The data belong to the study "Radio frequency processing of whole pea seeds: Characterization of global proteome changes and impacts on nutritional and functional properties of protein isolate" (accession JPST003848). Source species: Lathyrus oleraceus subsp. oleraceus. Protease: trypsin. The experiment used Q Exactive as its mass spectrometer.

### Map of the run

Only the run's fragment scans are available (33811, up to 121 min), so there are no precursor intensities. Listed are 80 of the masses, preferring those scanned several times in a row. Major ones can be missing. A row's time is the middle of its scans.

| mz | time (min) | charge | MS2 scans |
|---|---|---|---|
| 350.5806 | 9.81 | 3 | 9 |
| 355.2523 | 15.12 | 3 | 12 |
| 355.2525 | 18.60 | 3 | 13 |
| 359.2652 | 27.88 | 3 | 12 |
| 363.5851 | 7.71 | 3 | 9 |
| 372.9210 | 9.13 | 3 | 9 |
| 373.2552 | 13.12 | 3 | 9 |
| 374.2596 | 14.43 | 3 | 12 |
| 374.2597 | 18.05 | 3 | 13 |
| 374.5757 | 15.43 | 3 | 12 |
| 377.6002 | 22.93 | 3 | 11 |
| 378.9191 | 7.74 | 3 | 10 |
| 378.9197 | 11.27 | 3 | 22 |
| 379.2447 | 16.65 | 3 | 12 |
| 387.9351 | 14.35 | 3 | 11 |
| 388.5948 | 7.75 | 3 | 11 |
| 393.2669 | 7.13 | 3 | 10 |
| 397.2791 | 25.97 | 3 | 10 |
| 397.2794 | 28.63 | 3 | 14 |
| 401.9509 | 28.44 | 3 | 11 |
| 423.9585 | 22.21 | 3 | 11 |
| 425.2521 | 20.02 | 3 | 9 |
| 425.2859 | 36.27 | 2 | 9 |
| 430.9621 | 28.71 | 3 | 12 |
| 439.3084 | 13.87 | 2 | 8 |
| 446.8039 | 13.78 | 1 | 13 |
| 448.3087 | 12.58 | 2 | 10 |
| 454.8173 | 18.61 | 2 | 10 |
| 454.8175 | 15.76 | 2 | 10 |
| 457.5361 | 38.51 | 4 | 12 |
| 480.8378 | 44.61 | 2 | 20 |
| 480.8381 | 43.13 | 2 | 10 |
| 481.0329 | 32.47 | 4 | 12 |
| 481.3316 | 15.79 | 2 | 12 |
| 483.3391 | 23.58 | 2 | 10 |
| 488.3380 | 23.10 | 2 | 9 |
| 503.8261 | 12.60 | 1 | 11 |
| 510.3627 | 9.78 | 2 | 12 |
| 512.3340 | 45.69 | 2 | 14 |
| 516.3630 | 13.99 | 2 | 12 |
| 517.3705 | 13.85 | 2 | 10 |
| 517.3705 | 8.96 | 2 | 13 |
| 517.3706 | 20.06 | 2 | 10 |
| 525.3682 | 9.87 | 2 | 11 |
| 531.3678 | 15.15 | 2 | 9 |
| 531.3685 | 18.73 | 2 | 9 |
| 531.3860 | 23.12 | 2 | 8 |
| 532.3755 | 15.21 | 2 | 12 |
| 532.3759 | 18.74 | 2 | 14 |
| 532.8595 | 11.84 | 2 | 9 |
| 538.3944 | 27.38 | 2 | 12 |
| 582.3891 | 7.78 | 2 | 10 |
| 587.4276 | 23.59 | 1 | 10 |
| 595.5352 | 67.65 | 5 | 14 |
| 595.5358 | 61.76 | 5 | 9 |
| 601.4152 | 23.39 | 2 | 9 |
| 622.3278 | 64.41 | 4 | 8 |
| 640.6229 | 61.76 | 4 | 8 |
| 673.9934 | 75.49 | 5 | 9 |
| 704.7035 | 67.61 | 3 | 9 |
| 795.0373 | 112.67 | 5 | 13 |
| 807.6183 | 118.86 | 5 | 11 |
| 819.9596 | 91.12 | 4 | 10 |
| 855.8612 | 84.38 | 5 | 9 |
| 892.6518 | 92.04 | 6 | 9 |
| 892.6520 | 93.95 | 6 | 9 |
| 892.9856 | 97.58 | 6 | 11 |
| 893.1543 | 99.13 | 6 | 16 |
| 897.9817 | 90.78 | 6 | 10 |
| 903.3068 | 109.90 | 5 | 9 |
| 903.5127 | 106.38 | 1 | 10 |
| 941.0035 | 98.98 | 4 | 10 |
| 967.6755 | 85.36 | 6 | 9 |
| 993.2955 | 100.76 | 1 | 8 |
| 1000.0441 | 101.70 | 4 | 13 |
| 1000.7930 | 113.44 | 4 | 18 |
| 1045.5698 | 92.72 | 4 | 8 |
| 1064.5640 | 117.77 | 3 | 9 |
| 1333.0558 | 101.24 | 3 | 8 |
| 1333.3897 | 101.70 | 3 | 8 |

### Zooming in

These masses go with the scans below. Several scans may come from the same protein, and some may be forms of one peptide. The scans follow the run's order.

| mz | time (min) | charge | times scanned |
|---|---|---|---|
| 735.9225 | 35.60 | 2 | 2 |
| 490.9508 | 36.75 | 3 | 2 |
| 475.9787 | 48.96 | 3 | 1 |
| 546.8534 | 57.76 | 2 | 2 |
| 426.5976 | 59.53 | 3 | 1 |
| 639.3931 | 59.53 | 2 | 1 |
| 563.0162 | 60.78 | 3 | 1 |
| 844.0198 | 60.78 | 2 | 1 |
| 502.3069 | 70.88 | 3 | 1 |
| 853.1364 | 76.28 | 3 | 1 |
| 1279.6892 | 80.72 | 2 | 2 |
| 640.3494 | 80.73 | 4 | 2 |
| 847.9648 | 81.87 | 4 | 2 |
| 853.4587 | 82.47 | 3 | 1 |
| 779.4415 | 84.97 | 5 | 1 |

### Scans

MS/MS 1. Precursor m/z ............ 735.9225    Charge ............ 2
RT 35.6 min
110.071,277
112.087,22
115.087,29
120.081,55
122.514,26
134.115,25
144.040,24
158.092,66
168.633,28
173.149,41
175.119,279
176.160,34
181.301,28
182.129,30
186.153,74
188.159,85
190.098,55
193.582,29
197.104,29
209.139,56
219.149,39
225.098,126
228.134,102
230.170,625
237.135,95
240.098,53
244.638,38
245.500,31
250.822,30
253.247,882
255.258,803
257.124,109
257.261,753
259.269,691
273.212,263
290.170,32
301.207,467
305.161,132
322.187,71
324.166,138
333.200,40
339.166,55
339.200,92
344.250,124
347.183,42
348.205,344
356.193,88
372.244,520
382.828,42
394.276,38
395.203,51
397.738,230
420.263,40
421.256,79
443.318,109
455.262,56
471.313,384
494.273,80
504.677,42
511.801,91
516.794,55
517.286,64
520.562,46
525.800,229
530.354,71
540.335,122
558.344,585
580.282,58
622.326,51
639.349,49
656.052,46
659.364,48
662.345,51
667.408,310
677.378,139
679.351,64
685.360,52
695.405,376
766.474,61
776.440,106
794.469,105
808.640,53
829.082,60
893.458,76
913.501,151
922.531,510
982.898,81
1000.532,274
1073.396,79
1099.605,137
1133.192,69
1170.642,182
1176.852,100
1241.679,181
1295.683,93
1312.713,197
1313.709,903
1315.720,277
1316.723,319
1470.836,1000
Peak assignments: {"175.119": "y1", "322.187": "y2", "421.256": "y3", "677.378": "y5", "776.440": "y6", "913.501": "y7", "1000.532": "y8", "1099.605": "y9", "1170.642": "y10", "301.207": "b1", "372.244": "b2", "471.313": "b3", "558.344": "b4", "695.405": "b5", "348.205": "b5(2+)", "794.469": "b6", "397.738": "b6(2+)", "922.531": "b7", "525.800": "b8(2+)", "158.092": "y1-NH3", "305.161": "y2-NH3", "540.335": "b4-H2O", "339.200": "b5-H2O(2+)", "516.794": "b8-H2O(2+)", "517.286": "b8-NH3(2+)", "273.212": "a1", "344.250": "a2", "443.318": "a3", "667.408": "a5", "766.474": "a6", "1470.836": "parent", "324.166": "internal VSH", "356.193": "internal VQQ", "395.203": "internal AVSH", "455.262": "internal VQQV", "110.071": "imm(H)", "112.087": "imm(R-NH3)", "120.081": "imm(F)", "230.170": "intact tag"}
Ranked matches:
* (tmt)-AAVSHVQQVFR | 99%
Protein: Legumin J (LEGJ, P05692)

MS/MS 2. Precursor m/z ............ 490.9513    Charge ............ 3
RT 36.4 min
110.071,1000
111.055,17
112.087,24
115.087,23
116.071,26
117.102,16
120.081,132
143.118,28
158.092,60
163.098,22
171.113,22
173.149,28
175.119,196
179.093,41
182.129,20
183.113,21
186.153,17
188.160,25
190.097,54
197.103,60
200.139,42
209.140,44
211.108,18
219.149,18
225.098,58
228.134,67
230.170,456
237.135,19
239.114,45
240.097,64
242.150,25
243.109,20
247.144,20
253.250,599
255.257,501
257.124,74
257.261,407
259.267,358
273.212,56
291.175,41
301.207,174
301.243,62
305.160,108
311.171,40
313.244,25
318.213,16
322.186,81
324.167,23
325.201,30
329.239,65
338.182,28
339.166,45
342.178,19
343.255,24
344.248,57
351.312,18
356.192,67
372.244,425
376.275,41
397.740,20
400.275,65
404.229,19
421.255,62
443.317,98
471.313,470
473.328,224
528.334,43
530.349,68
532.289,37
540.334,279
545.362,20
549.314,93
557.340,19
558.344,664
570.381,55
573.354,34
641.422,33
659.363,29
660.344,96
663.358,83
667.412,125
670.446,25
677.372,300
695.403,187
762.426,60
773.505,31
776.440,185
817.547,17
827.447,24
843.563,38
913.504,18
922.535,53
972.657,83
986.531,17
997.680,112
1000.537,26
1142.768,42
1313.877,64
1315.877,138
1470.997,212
The same neutral mass as scan 1, in a different charge state. The peaks in common include that scan's b7, y1, y2, y3, y5, y6, y7 and y8.
Peak assignments: {"175.119": "y1", "322.186": "y2", "421.255": "y3", "549.314": "y4", "677.372": "y5", "776.440": "y6", "913.504": "y7", "1000.537": "y8", "301.207": "b1", "372.244": "b2", "471.313": "b3", "558.344": "b4", "695.403": "b5", "397.740": "b6(2+)", "922.535": "b7", "158.092": "y1-NH3", "305.160": "y2-NH3", "404.229": "y3-NH3", "532.289": "y4-NH3", "660.344": "y5-NH3", "540.334": "b4-H2O", "273.212": "a1", "344.248": "a2", "443.317": "a3", "530.349": "a4", "667.412": "a5", "143.118": "internal AV-CO", "171.113": "internal AV", "197.103": "internal SH-CO", "200.139": "internal VQ-CO", "209.140": "internal HV-CO", "219.149": "internal VF-CO", "225.098": "internal SH", "228.134": "internal VQ", "237.135": "internal HV", "247.144": "internal VF", "257.124": "internal QQ", "324.167": "internal VSH", "356.192": "internal VQQ", "110.071": "imm(H)", "112.087": "imm(R-NH3)", "120.081": "imm(F)", "230.170": "intact tag"}
Ranked matches:
* (tmt)-AAVSHVQQVFR | 99%
Protein: Legumin J (LEGJ, P05692)
Probably mixed in: (tmt)-VAVAAK(tmt)PK(tmt) (3+, m/z 491.00): y1 376.275, b2 400.275, y2 473.328, b4 570.381, b5 641.422, y5 972.657, y7 1142.768

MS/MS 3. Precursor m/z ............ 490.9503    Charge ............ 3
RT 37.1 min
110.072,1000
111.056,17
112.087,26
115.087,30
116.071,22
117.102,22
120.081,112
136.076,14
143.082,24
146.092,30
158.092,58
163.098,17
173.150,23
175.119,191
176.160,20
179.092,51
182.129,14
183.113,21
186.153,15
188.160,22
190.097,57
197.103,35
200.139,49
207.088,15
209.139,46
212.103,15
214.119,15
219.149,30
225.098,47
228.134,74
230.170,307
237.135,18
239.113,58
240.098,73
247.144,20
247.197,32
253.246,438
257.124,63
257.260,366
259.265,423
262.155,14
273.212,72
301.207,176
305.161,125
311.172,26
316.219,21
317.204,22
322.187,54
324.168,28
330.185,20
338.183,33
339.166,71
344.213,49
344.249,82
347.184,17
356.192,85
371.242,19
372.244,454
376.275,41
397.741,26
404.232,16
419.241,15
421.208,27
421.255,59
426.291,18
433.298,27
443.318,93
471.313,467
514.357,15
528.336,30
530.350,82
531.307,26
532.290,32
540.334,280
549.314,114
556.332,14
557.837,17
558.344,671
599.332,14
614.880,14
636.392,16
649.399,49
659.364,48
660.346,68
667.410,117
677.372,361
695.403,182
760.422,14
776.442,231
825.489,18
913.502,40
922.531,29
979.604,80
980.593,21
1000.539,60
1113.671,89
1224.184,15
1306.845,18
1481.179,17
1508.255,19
The same neutral mass as scan 1, in a different charge state, but 2 min later. The peaks in common include scan 1's b7, y1, y2, y3, y5, y6, y7 and y8.
Peak assignments: {"175.119": "y1", "322.187": "y2", "421.255": "y3", "549.314": "y4", "677.372": "y5", "776.442": "y6", "913.502": "y7", "1000.539": "y8", "301.207": "b1", "372.244": "b2", "471.313": "b3", "558.344": "b4", "695.403": "b5", "397.741": "b6(2+)", "922.531": "b7", "158.092": "y1-NH3", "305.161": "y2-NH3", "404.232": "y3-NH3", "531.307": "y4-H2O", "532.290": "y4-NH3", "660.346": "y5-NH3", "540.334": "b4-H2O", "273.212": "a1", "344.249": "a2", "443.318": "a3", "530.350": "a4", "667.410": "a5", "197.103": "internal SH-CO", "200.139": "internal VQ-CO", "207.088": "internal SH-H2O", "209.139": "internal HV-CO", "219.149": "internal VF-CO", "225.098": "internal SH", "228.134": "internal VQ", "237.135": "internal HV", "247.144": "internal VF", "257.124": "internal QQ", "324.168": "internal VSH", "356.192": "internal VQQ", "110.072": "imm(H)", "112.087": "imm(R-NH3)", "120.081": "imm(F)", "230.170": "intact tag"}
Ranked matches:
* (tmt)-AAVSHVQQVFR | 99%
Protein: Legumin J (LEGJ, P05692)

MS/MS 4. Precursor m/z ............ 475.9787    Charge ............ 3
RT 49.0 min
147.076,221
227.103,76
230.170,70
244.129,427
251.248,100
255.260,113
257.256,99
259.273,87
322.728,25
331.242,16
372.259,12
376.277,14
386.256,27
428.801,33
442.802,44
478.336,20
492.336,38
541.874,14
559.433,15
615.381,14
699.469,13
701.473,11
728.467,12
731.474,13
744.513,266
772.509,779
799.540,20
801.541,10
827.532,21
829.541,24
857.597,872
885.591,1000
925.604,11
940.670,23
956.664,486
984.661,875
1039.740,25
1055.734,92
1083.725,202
Peak assignments: {"147.076": "y1", "244.129": "y2", "322.728": "b2(2+)", "772.509": "b3", "885.591": "b4", "984.661": "b5", "1083.725": "b6", "227.103": "y2-NH3", "559.433": "a1", "744.513": "a3", "857.597": "a4", "956.664": "a5", "1055.734": "a6", "230.170": "intact tag"}
Ranked matches:
* (tmt)-K(tmt)GQLVVVPQ | 99%
Protein: Legumin J (LEGJ, P05692) (or a close relative)

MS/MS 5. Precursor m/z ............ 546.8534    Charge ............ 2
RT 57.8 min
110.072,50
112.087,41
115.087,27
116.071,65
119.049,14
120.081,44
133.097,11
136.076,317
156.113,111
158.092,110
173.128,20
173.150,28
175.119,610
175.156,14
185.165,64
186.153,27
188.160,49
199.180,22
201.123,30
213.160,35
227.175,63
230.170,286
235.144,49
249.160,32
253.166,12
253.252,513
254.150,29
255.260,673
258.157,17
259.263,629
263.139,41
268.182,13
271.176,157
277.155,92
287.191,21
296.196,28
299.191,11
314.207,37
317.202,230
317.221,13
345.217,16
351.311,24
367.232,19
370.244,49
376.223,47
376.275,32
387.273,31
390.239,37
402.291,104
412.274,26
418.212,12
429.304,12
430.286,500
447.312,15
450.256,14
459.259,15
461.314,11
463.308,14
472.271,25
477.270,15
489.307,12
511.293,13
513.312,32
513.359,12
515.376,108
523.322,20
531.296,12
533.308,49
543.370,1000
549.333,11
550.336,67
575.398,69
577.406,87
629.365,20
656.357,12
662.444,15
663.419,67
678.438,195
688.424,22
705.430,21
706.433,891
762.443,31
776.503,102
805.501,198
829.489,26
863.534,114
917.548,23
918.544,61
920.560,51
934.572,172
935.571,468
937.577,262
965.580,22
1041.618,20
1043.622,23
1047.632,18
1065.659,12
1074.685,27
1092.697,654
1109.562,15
Peak assignments: {"175.119": "y1", "387.273": "y3", "550.336": "y4", "663.419": "y5", "776.503": "y6", "317.202": "b1", "430.286": "b2", "543.370": "b3", "706.433": "b4", "805.501": "b5", "158.092": "y1-NH3", "271.176": "y2-NH3", "370.244": "y3-NH3", "533.308": "y4-NH3", "412.274": "b2-H2O", "688.424": "b4-H2O", "402.291": "a2", "515.376": "a3", "678.438": "a4", "1092.697": "parent", "185.165": "internal VI-CO", "199.180": "internal LL-CO", "213.160": "internal VI", "227.175": "internal LL", "235.144": "internal YV-CO", "249.160": "internal LY-CO", "263.139": "internal YV", "277.155": "internal LY", "376.223": "internal LYV", "390.239": "internal LLY", "489.307": "internal LLYV", "112.087": "imm(R-NH3)", "136.076": "imm(Y)", "230.170": "intact tag"}
Ranked matches:
* (tmt)-SLLYVIR | 99%
Protein: Legumin J (LEGJ, P05692) (or a close relative)

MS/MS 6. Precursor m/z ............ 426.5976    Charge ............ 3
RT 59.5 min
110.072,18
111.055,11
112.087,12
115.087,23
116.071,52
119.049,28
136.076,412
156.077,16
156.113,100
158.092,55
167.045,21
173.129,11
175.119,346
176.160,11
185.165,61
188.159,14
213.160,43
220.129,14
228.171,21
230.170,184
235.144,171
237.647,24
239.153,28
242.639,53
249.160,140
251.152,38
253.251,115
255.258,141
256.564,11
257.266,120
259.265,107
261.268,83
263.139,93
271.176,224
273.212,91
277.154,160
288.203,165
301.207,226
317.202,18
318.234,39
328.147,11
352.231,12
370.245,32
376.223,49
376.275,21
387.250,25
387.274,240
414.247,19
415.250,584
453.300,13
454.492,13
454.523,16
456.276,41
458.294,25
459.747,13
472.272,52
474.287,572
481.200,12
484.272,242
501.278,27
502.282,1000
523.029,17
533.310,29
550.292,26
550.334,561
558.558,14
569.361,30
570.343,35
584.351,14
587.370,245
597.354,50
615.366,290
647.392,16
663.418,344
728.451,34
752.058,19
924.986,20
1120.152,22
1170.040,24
Against scan 5, the neutral mass is about 185.08 Da heavier. Recurring here: that scan's y1, y3, y4 and y5. Moved by the same mass: that scan's b1 to 502.282 (b3 here), b2 to 615.366 (b4 here), b3 to 728.451 (b5 here).
Peak assignments: {"175.119": "y1", "288.203": "y2", "387.274": "y3", "550.334": "y4", "663.418": "y5", "301.207": "b1", "415.250": "b2", "502.282": "b3", "615.366": "b4", "728.451": "b5", "158.092": "y1-NH3", "271.176": "y2-NH3", "370.245": "y3-NH3", "533.310": "y4-NH3", "484.272": "b3-H2O", "597.354": "b4-H2O", "273.212": "a1", "474.287": "a3", "587.370": "a4", "185.165": "internal VI-CO", "213.160": "internal VI", "235.144": "internal YV-CO", "249.160": "internal LY-CO", "263.139": "internal YV", "277.154": "internal LY", "376.223": "internal LYV", "112.087": "imm(R-NH3)", "136.076": "imm(Y)", "230.170": "intact tag"}
Ranked matches:
* (tmt)-ANSLLYVIR | 99%
Protein: Legumin J (LEGJ, P05692) (or a close relative)

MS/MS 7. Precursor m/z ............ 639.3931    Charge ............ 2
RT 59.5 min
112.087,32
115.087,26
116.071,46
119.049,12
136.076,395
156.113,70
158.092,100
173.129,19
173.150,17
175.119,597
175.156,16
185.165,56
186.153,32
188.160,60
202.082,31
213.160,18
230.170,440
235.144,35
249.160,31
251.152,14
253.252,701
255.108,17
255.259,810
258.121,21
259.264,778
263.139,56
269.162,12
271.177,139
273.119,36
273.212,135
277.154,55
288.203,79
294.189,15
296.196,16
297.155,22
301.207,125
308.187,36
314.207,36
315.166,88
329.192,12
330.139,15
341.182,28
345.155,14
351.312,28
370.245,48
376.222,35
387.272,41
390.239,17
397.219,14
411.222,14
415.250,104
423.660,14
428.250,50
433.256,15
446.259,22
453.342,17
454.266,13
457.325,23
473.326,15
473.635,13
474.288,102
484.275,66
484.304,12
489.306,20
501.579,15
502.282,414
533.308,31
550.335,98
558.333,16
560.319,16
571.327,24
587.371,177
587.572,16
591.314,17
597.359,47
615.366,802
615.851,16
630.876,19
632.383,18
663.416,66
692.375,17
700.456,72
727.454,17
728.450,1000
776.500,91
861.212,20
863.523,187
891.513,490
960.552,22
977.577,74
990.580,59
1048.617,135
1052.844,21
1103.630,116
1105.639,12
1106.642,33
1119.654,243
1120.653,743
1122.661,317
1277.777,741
The same neutral mass as scan 6, in a different charge state and at about the same time. Recurring here: that scan's b3, b4, b5, y1, y2, y3, y4 and y5.
Peak assignments: {"175.119": "y1", "288.203": "y2", "387.272": "y3", "550.335": "y4", "663.416": "y5", "776.500": "y6", "977.577": "y8", "301.207": "b1", "415.250": "b2", "502.282": "b3", "615.366": "b4", "728.450": "b5", "891.513": "b6", "990.580": "b7", "158.092": "y1-NH3", "271.177": "y2-NH3", "370.245": "y3-NH3", "533.308": "y4-NH3", "960.552": "y8-NH3", "484.275": "b3-H2O", "597.359": "b4-H2O", "273.212": "a1", "474.288": "a3", "587.371": "a4", "700.456": "a5", "863.523": "a6", "630.876": "parent-NH3(2+)", "1277.777": "parent", "185.165": "internal VI-CO", "202.082": "internal NS", "213.160": "internal VI", "235.144": "internal YV-CO", "249.160": "internal LY-CO", "263.139": "internal YV", "277.154": "internal LY", "296.196": "internal SLL-H2O", "297.155": "internal NSL-H2O", "314.207": "internal SLL", "315.166": "internal NSL", "376.222": "internal LYV", "390.239": "internal LLY", "428.250": "internal NSLL", "489.306": "internal LLYV", "112.087": "imm(R-NH3)", "136.076": "imm(Y)", "230.170": "intact tag"}
Ranked matches:
* (tmt)-ANSLLYVIR | 99%
Protein: Legumin J (LEGJ, P05692) (or a close relative)

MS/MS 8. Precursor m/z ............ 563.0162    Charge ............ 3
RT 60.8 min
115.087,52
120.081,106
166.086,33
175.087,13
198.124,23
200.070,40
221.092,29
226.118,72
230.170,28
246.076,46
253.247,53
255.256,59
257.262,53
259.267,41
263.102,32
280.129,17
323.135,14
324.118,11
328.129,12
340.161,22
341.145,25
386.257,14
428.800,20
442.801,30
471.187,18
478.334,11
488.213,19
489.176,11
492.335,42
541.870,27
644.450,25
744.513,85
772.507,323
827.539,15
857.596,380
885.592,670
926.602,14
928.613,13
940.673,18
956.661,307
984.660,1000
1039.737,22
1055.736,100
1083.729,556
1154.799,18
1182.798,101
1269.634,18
Compared with scan 4, this peptide measures about 261.11 Da heavier. The peaks in common include scan 4's b3, b4, b5 and b6.
Peak assignments: {"166.086": "y1", "280.129": "y2", "644.450": "b2", "772.507": "b3", "885.592": "b4", "984.660": "b5", "1083.729": "b6", "1182.798": "b7", "263.102": "y2-NH3", "488.213": "y4-NH3", "744.513": "a3", "857.596": "a4", "956.661": "a5", "1055.736": "a6", "1154.799": "a7", "198.124": "internal PQ-CO", "226.118": "internal PQ", "340.161": "internal PQN", "120.081": "imm(F)", "230.170": "intact tag"}
Ranked matches:
* (tmt)-K(tmt)GQLVVVPQNF | 99%
Protein: Legumin J (LEGJ, P05692) (or a close relative)

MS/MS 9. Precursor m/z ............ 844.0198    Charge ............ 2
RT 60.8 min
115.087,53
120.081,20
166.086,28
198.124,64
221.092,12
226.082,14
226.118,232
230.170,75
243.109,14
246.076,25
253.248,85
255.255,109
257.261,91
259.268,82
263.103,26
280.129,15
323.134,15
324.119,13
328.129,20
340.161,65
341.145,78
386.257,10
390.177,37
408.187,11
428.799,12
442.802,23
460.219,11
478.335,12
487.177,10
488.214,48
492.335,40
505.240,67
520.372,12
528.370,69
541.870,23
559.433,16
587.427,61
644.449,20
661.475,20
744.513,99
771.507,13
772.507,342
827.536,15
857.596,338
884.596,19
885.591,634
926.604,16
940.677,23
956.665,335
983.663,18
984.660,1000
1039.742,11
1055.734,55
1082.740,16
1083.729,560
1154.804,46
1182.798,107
Same neutral mass as scan 8, in a different charge state and at about the same time. Recurring here: scan 8's b2, b3, b4, b5, b6, b7, y1 and y2.
Peak assignments: {"166.086": "y1", "280.129": "y2", "408.187": "y3", "505.240": "y4", "587.427": "b1", "644.449": "b2", "772.507": "b3", "885.591": "b4", "984.660": "b5", "1083.729": "b6", "1182.798": "b7", "263.103": "y2-NH3", "390.177": "y3-H2O", "488.214": "y4-NH3", "559.433": "a1", "744.513": "a3", "857.596": "a4", "956.665": "a5", "1055.734": "a6", "1154.804": "a7", "198.124": "internal PQ-CO", "226.118": "internal PQ", "243.109": "internal QN", "340.161": "internal PQN", "120.081": "imm(F)", "230.170": "intact tag"}
Ranked matches:
* (tmt)-K(tmt)GQLVVVPQNF | 99%
Protein: Legumin J (LEGJ, P05692) (or a close relative)

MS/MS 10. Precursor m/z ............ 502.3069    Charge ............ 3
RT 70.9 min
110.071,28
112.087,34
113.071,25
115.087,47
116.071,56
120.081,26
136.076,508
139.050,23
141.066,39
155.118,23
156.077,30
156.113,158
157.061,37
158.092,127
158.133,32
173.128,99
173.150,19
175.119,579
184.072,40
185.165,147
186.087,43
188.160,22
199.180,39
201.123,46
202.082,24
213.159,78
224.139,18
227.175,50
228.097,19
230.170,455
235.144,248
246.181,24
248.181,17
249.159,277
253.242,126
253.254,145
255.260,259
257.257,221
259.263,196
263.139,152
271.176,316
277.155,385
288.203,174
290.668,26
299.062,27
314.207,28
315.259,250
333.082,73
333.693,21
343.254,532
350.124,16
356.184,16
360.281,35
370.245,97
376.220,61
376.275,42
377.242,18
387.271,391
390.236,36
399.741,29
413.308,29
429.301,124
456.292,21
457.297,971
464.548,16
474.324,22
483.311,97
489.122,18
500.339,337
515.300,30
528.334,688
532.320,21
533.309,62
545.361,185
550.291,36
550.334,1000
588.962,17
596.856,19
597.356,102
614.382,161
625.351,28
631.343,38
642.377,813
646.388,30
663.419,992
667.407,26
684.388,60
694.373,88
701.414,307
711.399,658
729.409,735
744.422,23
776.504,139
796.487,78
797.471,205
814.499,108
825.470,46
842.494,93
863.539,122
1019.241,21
Against scan 7, the neutral mass is about 227.13 Da heavier. The peaks in common include that scan's y1, y2, y3, y4, y5 and y6. Moved by the same mass: scan 7's b1 to 528.334 (b3 here), b2 to 642.377 (b4 here), b3 to 729.409 (b5 here), b4 to 842.494 (b6 here).
Peak assignments: {"175.119": "y1", "288.203": "y2", "387.271": "y3", "550.334": "y4", "663.419": "y5", "776.504": "y6", "863.539": "y7", "343.254": "b1", "457.297": "b2", "528.334": "b3", "642.377": "b4", "729.409": "b5", "842.494": "b6", "158.092": "y1-NH3", "271.176": "y2-NH3", "370.245": "y3-NH3", "532.320": "y4-H2O", "533.309": "y4-NH3", "646.388": "y5-NH3", "625.351": "b4-NH3", "711.399": "b5-H2O", "825.470": "b6-NH3", "315.259": "a1", "429.301": "a2", "500.339": "a3", "614.382": "a4", "701.414": "a5", "814.499": "a6", "173.128": "internal SL-CO", "184.072": "internal NS-H2O", "185.165": "internal VI-CO", "186.087": "internal NA", "199.180": "internal LL-CO", "201.123": "internal SL", "202.082": "internal NS", "213.159": "internal VI", "227.175": "internal LL", "235.144": "internal YV-CO", "249.159": "internal LY-CO", "263.139": "internal YV", "277.155": "internal LY", "314.207": "internal SLL", "376.220": "internal LYV", "390.236": "internal LLY", "112.087": "imm(R-NH3)", "136.076": "imm(Y)", "230.170": "intact tag"}
Ranked matches:
* (tmt)-INANSLLYVIR | 99%
Protein: Legumin J (LEGJ, P05692) (or a close relative)

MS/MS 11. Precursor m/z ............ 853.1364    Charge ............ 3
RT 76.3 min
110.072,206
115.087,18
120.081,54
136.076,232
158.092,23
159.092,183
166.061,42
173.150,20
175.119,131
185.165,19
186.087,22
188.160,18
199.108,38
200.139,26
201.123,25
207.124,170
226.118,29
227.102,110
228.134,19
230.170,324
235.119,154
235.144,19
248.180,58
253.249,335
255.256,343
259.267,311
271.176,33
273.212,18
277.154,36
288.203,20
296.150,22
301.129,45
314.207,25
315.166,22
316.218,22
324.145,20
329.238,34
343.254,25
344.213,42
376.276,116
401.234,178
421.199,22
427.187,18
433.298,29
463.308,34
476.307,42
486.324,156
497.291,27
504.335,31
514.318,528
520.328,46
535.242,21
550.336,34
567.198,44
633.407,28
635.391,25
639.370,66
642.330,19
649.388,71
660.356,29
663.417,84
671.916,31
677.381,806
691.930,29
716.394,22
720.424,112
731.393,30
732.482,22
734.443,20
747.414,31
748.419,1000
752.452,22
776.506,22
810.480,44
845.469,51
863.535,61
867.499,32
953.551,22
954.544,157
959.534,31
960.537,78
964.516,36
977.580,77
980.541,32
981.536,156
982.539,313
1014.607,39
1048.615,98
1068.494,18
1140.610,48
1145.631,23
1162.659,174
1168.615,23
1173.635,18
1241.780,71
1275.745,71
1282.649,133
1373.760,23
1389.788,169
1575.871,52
Compared with scan 10, the neutral mass is about 1052.49 Da heavier. Shared peaks include that scan's y1, y2, y4, y5, y6 and y7.
Peak assignments: {"175.119": "y1", "288.203": "y2", "550.336": "y4", "663.417": "y5", "776.506": "y6", "863.535": "y7", "977.580": "y8", "1048.615": "y9", "1162.659": "y10", "1275.745": "y11", "1389.788": "y12", "1575.871": "y13", "344.213": "b1", "401.234": "b2", "514.318": "b3", "677.381": "b4", "748.419": "b5", "845.469": "b6", "982.539": "b7", "1168.615": "b8", "1282.649": "b9", "158.092": "y1-NH3", "271.176": "y2-NH3", "1145.631": "y10-NH3", "497.291": "b3-NH3", "660.356": "b4-NH3", "731.393": "b5-NH3", "964.516": "b7-H2O", "316.218": "a1", "486.324": "a3", "649.388": "a4", "720.424": "a5", "1140.610": "a8", "186.087": "internal NA", "200.139": "internal NI-CO", "201.123": "internal SL", "207.124": "internal PH-CO", "228.134": "internal NI", "235.119": "internal PH", "277.154": "internal IY", "296.150": "internal HW-CO", "301.129": "internal WN", "314.207": "internal SLL", "315.166": "internal NSL", "324.145": "internal HW", "421.199": "internal PHW", "535.242": "internal PHWN", "110.072": "imm(H)", "136.076": "imm(Y)", "159.092": "imm(W)", "230.170": "intact tag"}
Ranked matches:
* (tmt)-NGIYAPHWNINANSLLYVIR | 99%
Protein: Legumin J (LEGJ, P05692) (or a close relative)

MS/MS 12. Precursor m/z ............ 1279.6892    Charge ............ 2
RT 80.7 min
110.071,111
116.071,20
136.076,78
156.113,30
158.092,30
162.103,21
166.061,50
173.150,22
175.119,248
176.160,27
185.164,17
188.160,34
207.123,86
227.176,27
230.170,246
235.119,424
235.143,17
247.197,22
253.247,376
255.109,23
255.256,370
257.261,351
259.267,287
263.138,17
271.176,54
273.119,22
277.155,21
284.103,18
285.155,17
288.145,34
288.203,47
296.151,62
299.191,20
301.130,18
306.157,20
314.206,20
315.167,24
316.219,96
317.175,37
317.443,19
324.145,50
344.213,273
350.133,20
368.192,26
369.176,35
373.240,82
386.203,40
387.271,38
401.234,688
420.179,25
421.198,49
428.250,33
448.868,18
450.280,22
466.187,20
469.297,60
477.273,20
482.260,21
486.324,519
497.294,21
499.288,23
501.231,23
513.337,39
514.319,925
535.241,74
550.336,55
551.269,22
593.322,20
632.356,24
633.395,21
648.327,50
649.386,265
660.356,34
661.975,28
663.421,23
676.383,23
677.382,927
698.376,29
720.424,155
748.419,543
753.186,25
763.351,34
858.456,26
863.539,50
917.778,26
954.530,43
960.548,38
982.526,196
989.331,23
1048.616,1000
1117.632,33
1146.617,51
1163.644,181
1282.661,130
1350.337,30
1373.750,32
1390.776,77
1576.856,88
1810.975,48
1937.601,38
Relative to scan 11, the neutral mass is about 0.98 Da heavier. The peaks in common include that scan's b7, b9, y1, y2, y4, y5, y7 and y9. Moved by the same mass: scan 11's y10 to 1163.644, y12 to 1390.776, y13 to 1576.856.
Peak assignments: {"175.119": "y1", "288.203": "y2", "387.271": "y3", "550.336": "y4", "663.421": "y5", "863.539": "y7", "1048.616": "y9", "1163.644": "y10", "1390.776": "y12", "1576.856": "y13", "1810.975": "y15", "344.213": "b1", "401.234": "b2", "514.319": "b3", "677.382": "b4", "748.419": "b5", "982.526": "b7", "1282.661": "b9", "698.376": "b10(2+)", "158.092": "y1-NH3", "271.176": "y2-NH3", "960.548": "y8-NH3", "1146.617": "y10-NH3", "1373.750": "y12-NH3", "497.294": "b3-NH3", "660.356": "b4-NH3", "316.219": "a1", "373.240": "a2", "486.324": "a3", "649.386": "a4", "720.424": "a5", "954.530": "a7", "207.123": "internal PH-CO", "227.176": "internal LL", "235.119": "internal PH", "235.143": "internal YV-CO", "255.109": "internal ANS-H2O", "263.138": "internal YV", "273.119": "internal ANS", "277.155": "internal IY", "296.151": "internal HW-CO", "301.130": "internal WN", "306.157": "internal APH", "314.206": "internal SLL", "315.167": "internal NSL", "324.145": "internal HW", "386.203": "internal ANSL", "421.198": "internal PHW", "428.250": "internal NSLL", "477.273": "internal SLLY", "535.241": "internal PHWN", "551.269": "internal HWNI", "648.327": "internal PHWNI", "763.351": "internal PHWNIN(deam)", "110.071": "imm(H)", "136.076": "imm(Y)", "230.170": "intact tag"}
Ranked matches:
* (tmt)-NGIYAPHWNIN(deam)ANSLLYVIR | 98%
Protein: Legumin J (LEGJ, P05692) (or a close relative)

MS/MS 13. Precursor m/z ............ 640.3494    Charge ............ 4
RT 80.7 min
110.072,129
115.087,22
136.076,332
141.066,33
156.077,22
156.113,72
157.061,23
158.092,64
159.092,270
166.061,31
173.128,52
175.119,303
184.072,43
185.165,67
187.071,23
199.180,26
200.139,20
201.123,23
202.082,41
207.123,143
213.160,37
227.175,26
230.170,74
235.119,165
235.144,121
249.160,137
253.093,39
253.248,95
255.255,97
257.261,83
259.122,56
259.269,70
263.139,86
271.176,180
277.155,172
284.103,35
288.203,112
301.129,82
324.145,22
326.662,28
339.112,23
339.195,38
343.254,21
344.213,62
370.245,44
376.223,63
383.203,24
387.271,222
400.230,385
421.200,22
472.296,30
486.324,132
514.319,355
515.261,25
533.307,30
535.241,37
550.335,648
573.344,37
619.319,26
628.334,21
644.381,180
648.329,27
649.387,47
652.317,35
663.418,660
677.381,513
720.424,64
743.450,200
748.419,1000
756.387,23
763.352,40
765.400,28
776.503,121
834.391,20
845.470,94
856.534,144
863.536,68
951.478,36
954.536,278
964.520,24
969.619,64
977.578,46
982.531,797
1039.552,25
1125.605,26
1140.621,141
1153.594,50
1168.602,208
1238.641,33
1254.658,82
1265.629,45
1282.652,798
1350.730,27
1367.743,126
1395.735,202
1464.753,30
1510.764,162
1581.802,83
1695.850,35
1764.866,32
The same neutral mass as scan 12, in a different charge state and at about the same time. Shared peaks include that scan's b7, b9, y1, y2, y3, y4, y5 and y7.
Peak assignments: {"175.119": "y1", "288.203": "y2", "387.271": "y3", "550.335": "y4", "663.418": "y5", "776.503": "y6", "863.536": "y7", "977.578": "y8", "344.213": "b1", "514.319": "b3", "677.381": "b4", "748.419": "b5", "845.470": "b6", "982.531": "b7", "1168.602": "b8", "1282.652": "b9", "1395.735": "b10", "1510.764": "b11", "1581.802": "b12", "1695.850": "b13", "158.092": "y1-NH3", "271.176": "y2-NH3", "370.245": "y3-NH3", "533.307": "y4-NH3", "964.520": "b7-H2O", "1265.629": "b9-NH3", "1764.866": "b14-H2O", "486.324": "a3", "649.387": "a4", "720.424": "a5", "954.536": "a7", "1140.621": "a8", "1254.658": "a9", "1367.743": "a10", "173.128": "internal SL-CO", "184.072": "internal NS-H2O", "185.165": "internal VI-CO", "187.071": "internal N(deam)A", "199.180": "internal LL-CO", "201.123": "internal SL", "202.082": "internal NS", "207.123": "internal PH-CO", "213.160": "internal VI", "227.175": "internal LL", "235.119": "internal PH", "235.144": "internal YV-CO", "249.160": "internal IY-CO", "263.139": "internal YV", "277.155": "internal IY", "301.129": "internal WN", "324.145": "internal HW", "376.223": "internal LYV", "421.200": "internal PHW", "535.241": "internal PHWN", "648.329": "internal PHWNI", "763.352": "internal PHWNIN(deam)", "110.072": "imm(H)", "136.076": "imm(Y)", "159.092": "imm(W)", "230.170": "intact tag"}
Ranked matches:
* (tmt)-NGIYAPHWNIN(deam)ANSLLYVIR | 95%
Protein: Legumin J (LEGJ, P05692) (or a close relative)

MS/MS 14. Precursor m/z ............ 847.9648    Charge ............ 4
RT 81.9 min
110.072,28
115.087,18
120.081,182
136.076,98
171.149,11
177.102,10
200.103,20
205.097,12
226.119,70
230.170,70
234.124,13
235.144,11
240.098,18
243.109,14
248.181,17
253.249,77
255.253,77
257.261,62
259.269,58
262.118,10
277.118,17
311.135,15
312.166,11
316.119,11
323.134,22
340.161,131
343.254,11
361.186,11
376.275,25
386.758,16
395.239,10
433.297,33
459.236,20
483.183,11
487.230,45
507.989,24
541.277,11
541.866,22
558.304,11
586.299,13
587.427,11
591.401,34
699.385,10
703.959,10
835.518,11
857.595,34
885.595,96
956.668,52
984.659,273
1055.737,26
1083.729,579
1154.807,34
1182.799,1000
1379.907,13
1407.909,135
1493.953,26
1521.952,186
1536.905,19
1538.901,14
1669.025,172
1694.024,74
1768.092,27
Against scan 8, the neutral mass is about 1701.80 Da heavier. Shared peaks include that scan's b4, b5, b6 and b7.
Peak assignments: {"587.427": "b1", "386.758": "b3(2+)", "885.595": "b4", "984.659": "b5", "1083.729": "b6", "1182.799": "b7", "1407.909": "b9", "1521.952": "b10", "1669.025": "b11", "1768.092": "b12", "857.595": "a4", "956.668": "a5", "1055.737": "a6", "1154.807": "a7", "1379.907": "a9", "1493.953": "a10", "200.103": "internal QA", "226.119": "internal PQ", "234.124": "internal NF-CO", "243.109": "internal QN", "262.118": "internal NF", "340.161": "internal PQN", "361.186": "internal NFV", "487.230": "internal PQNF", "586.299": "internal PQNFV", "120.081": "imm(F)", "136.076": "imm(Y)", "230.170": "intact tag"}
Ranked matches:
* (tmt)-K(tmt)GQLVVVPQNFVVAEQAGEEEGLEYVV | 90%
Protein: Legumin J (LEGJ, P05692) (or a close relative)

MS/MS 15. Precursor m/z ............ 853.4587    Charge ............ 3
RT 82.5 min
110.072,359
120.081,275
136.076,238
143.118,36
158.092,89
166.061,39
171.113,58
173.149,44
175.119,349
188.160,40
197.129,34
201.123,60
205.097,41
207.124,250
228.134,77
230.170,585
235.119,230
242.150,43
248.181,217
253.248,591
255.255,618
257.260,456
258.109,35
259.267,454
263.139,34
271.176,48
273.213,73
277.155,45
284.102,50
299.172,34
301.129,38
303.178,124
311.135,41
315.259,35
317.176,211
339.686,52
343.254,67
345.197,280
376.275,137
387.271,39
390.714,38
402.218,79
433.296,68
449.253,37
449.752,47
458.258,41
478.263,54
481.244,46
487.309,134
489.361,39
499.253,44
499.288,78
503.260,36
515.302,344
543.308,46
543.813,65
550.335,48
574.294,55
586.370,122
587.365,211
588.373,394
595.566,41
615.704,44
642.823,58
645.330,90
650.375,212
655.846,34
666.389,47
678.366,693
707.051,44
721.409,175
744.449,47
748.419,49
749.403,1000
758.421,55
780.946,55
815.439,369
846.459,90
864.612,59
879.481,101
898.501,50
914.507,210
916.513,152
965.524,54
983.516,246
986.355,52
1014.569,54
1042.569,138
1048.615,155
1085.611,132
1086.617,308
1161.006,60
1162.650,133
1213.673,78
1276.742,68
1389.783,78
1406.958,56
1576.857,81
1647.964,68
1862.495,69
Same neutral mass as scan 12, in a different charge state, but 2 min later. A modification may sit on another residue here, which would move the fragments between the two sites. Shared peaks include that scan's y1, y3, y4 and y9.
Peak assignments: {"175.119": "y1", "387.271": "y3", "550.335": "y4", "1048.615": "y9", "1162.650": "y10", "1389.783": "y12", "345.197": "b1", "402.218": "b2", "515.302": "b3", "678.366": "b4", "749.403": "b5", "846.459": "b6", "983.516": "b7", "158.092": "y1-NH3", "271.176": "y2-NH3", "487.309": "a3", "650.375": "a4", "721.409": "a5", "299.172": "internal INA", "110.072": "imm(H)", "136.076": "imm(Y)", "230.170": "intact tag"}
Ranked matches:
* (tmt)-N(deam)GIYAPHWNINANSLLYVIR | 99%
Protein: Legumin J (LEGJ, P05692) (or a close relative)

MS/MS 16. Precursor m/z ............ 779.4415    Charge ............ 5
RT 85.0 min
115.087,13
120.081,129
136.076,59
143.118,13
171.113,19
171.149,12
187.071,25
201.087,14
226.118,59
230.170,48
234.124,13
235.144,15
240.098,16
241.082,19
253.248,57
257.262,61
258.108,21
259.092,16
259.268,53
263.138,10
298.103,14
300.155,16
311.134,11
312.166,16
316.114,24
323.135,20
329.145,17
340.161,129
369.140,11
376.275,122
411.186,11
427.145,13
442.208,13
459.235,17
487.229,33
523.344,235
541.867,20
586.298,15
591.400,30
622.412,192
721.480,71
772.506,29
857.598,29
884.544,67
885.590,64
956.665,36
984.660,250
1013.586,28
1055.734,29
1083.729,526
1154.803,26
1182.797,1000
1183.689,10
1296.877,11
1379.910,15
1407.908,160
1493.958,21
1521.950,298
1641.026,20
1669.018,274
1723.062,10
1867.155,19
Compared with scan 14, the neutral mass is about 504.34 Da heavier. Recurring here: scan 14's b4, b5, b6, b7, b9, b10 and b11.
Peak assignments: {"376.275": "y1", "523.344": "y2", "622.412": "y3", "721.480": "y4", "884.544": "y5", "1013.586": "y6", "1183.689": "y8", "772.506": "b3", "885.590": "b4", "984.660": "b5", "1083.729": "b6", "1182.797": "b7", "1407.908": "b9", "1521.950": "b10", "1669.018": "b11", "1867.155": "b13", "857.598": "a4", "956.665": "a5", "1055.734": "a6", "1154.803": "a7", "1379.910": "a9", "1493.958": "a10", "1641.026": "a11", "143.118": "internal VA-CO", "171.113": "internal VA", "187.071": "internal GE", "201.087": "internal AE", "226.118": "internal PQ", "235.144": "internal YV-CO", "240.098": "internal EQ-H2O", "241.082": "internal EE-H2O", "258.108": "internal EQ", "259.092": "internal EE", "263.138": "internal YV", "298.103": "internal GEE-H2O", "300.155": "internal VAE", "311.134": "internal AEQ-H2O", "316.114": "internal GEE", "329.145": "internal AEQ", "340.161": "internal PQN", "487.229": "internal PQNF", "586.298": "internal PQNFV", "120.081": "imm(F)", "136.076": "imm(Y)", "230.170": "intact tag"}
Ranked matches:
* (tmt)-K(tmt)GQLVVVPQNFVVAEQAGEEEGLEYVVFK(tmt) | 99%
Protein: Legumin J (LEGJ, P05692) (or a close relative)

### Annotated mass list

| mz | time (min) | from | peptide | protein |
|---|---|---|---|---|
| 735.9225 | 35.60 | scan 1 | (tmt)-AAVSHVQQVFR | LEGJ |
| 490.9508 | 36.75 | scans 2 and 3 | (tmt)-AAVSHVQQVFR | LEGJ |
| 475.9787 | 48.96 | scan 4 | (tmt)-K(tmt)GQLVVVPQ | LEGJ (or a close relative) |
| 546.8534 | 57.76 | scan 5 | (tmt)-SLLYVIR | LEGJ (or a close relative) |
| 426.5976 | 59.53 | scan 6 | (tmt)-ANSLLYVIR | LEGJ (or a close relative) |
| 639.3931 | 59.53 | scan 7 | (tmt)-ANSLLYVIR | LEGJ (or a close relative) |
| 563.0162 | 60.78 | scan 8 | (tmt)-K(tmt)GQLVVVPQNF | LEGJ (or a close relative) |
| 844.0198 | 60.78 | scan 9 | (tmt)-K(tmt)GQLVVVPQNF | LEGJ (or a close relative) |
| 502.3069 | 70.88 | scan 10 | (tmt)-INANSLLYVIR | LEGJ (or a close relative) |
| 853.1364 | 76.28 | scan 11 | (tmt)-NGIYAPHWNINANSLLYVIR | LEGJ (or a close relative) |
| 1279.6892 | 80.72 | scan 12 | (tmt)-NGIYAPHWNIN(deam)ANSLLYVIR | LEGJ (or a close relative) |
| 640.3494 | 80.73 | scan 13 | (tmt)-NGIYAPHWNIN(deam)ANSLLYVIR | LEGJ (or a close relative) |
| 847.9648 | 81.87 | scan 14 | (tmt)-K(tmt)GQLVVVPQNFVVAEQAGEEEGLEYVV | LEGJ (or a close relative) |
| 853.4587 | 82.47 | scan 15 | (tmt)-N(deam)GIYAPHWNINANSLLYVIR | LEGJ (or a close relative) |
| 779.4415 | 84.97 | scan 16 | (tmt)-K(tmt)GQLVVVPQNFVVAEQAGEEEGLEYVVFK(tmt) | LEGJ (or a close relative) |

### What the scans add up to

- Scans 1, 2, 3, 4, 5, 6, 7, 8, 9, 10, 11, 12, 13, 14, 15 and 16: 9 peptides of Legumin J (LEGJ, P05692). These scans cover residues 379-398, 420-448 and 453-463 of its 503 residues. 8 of the peptides could also come from a close relative.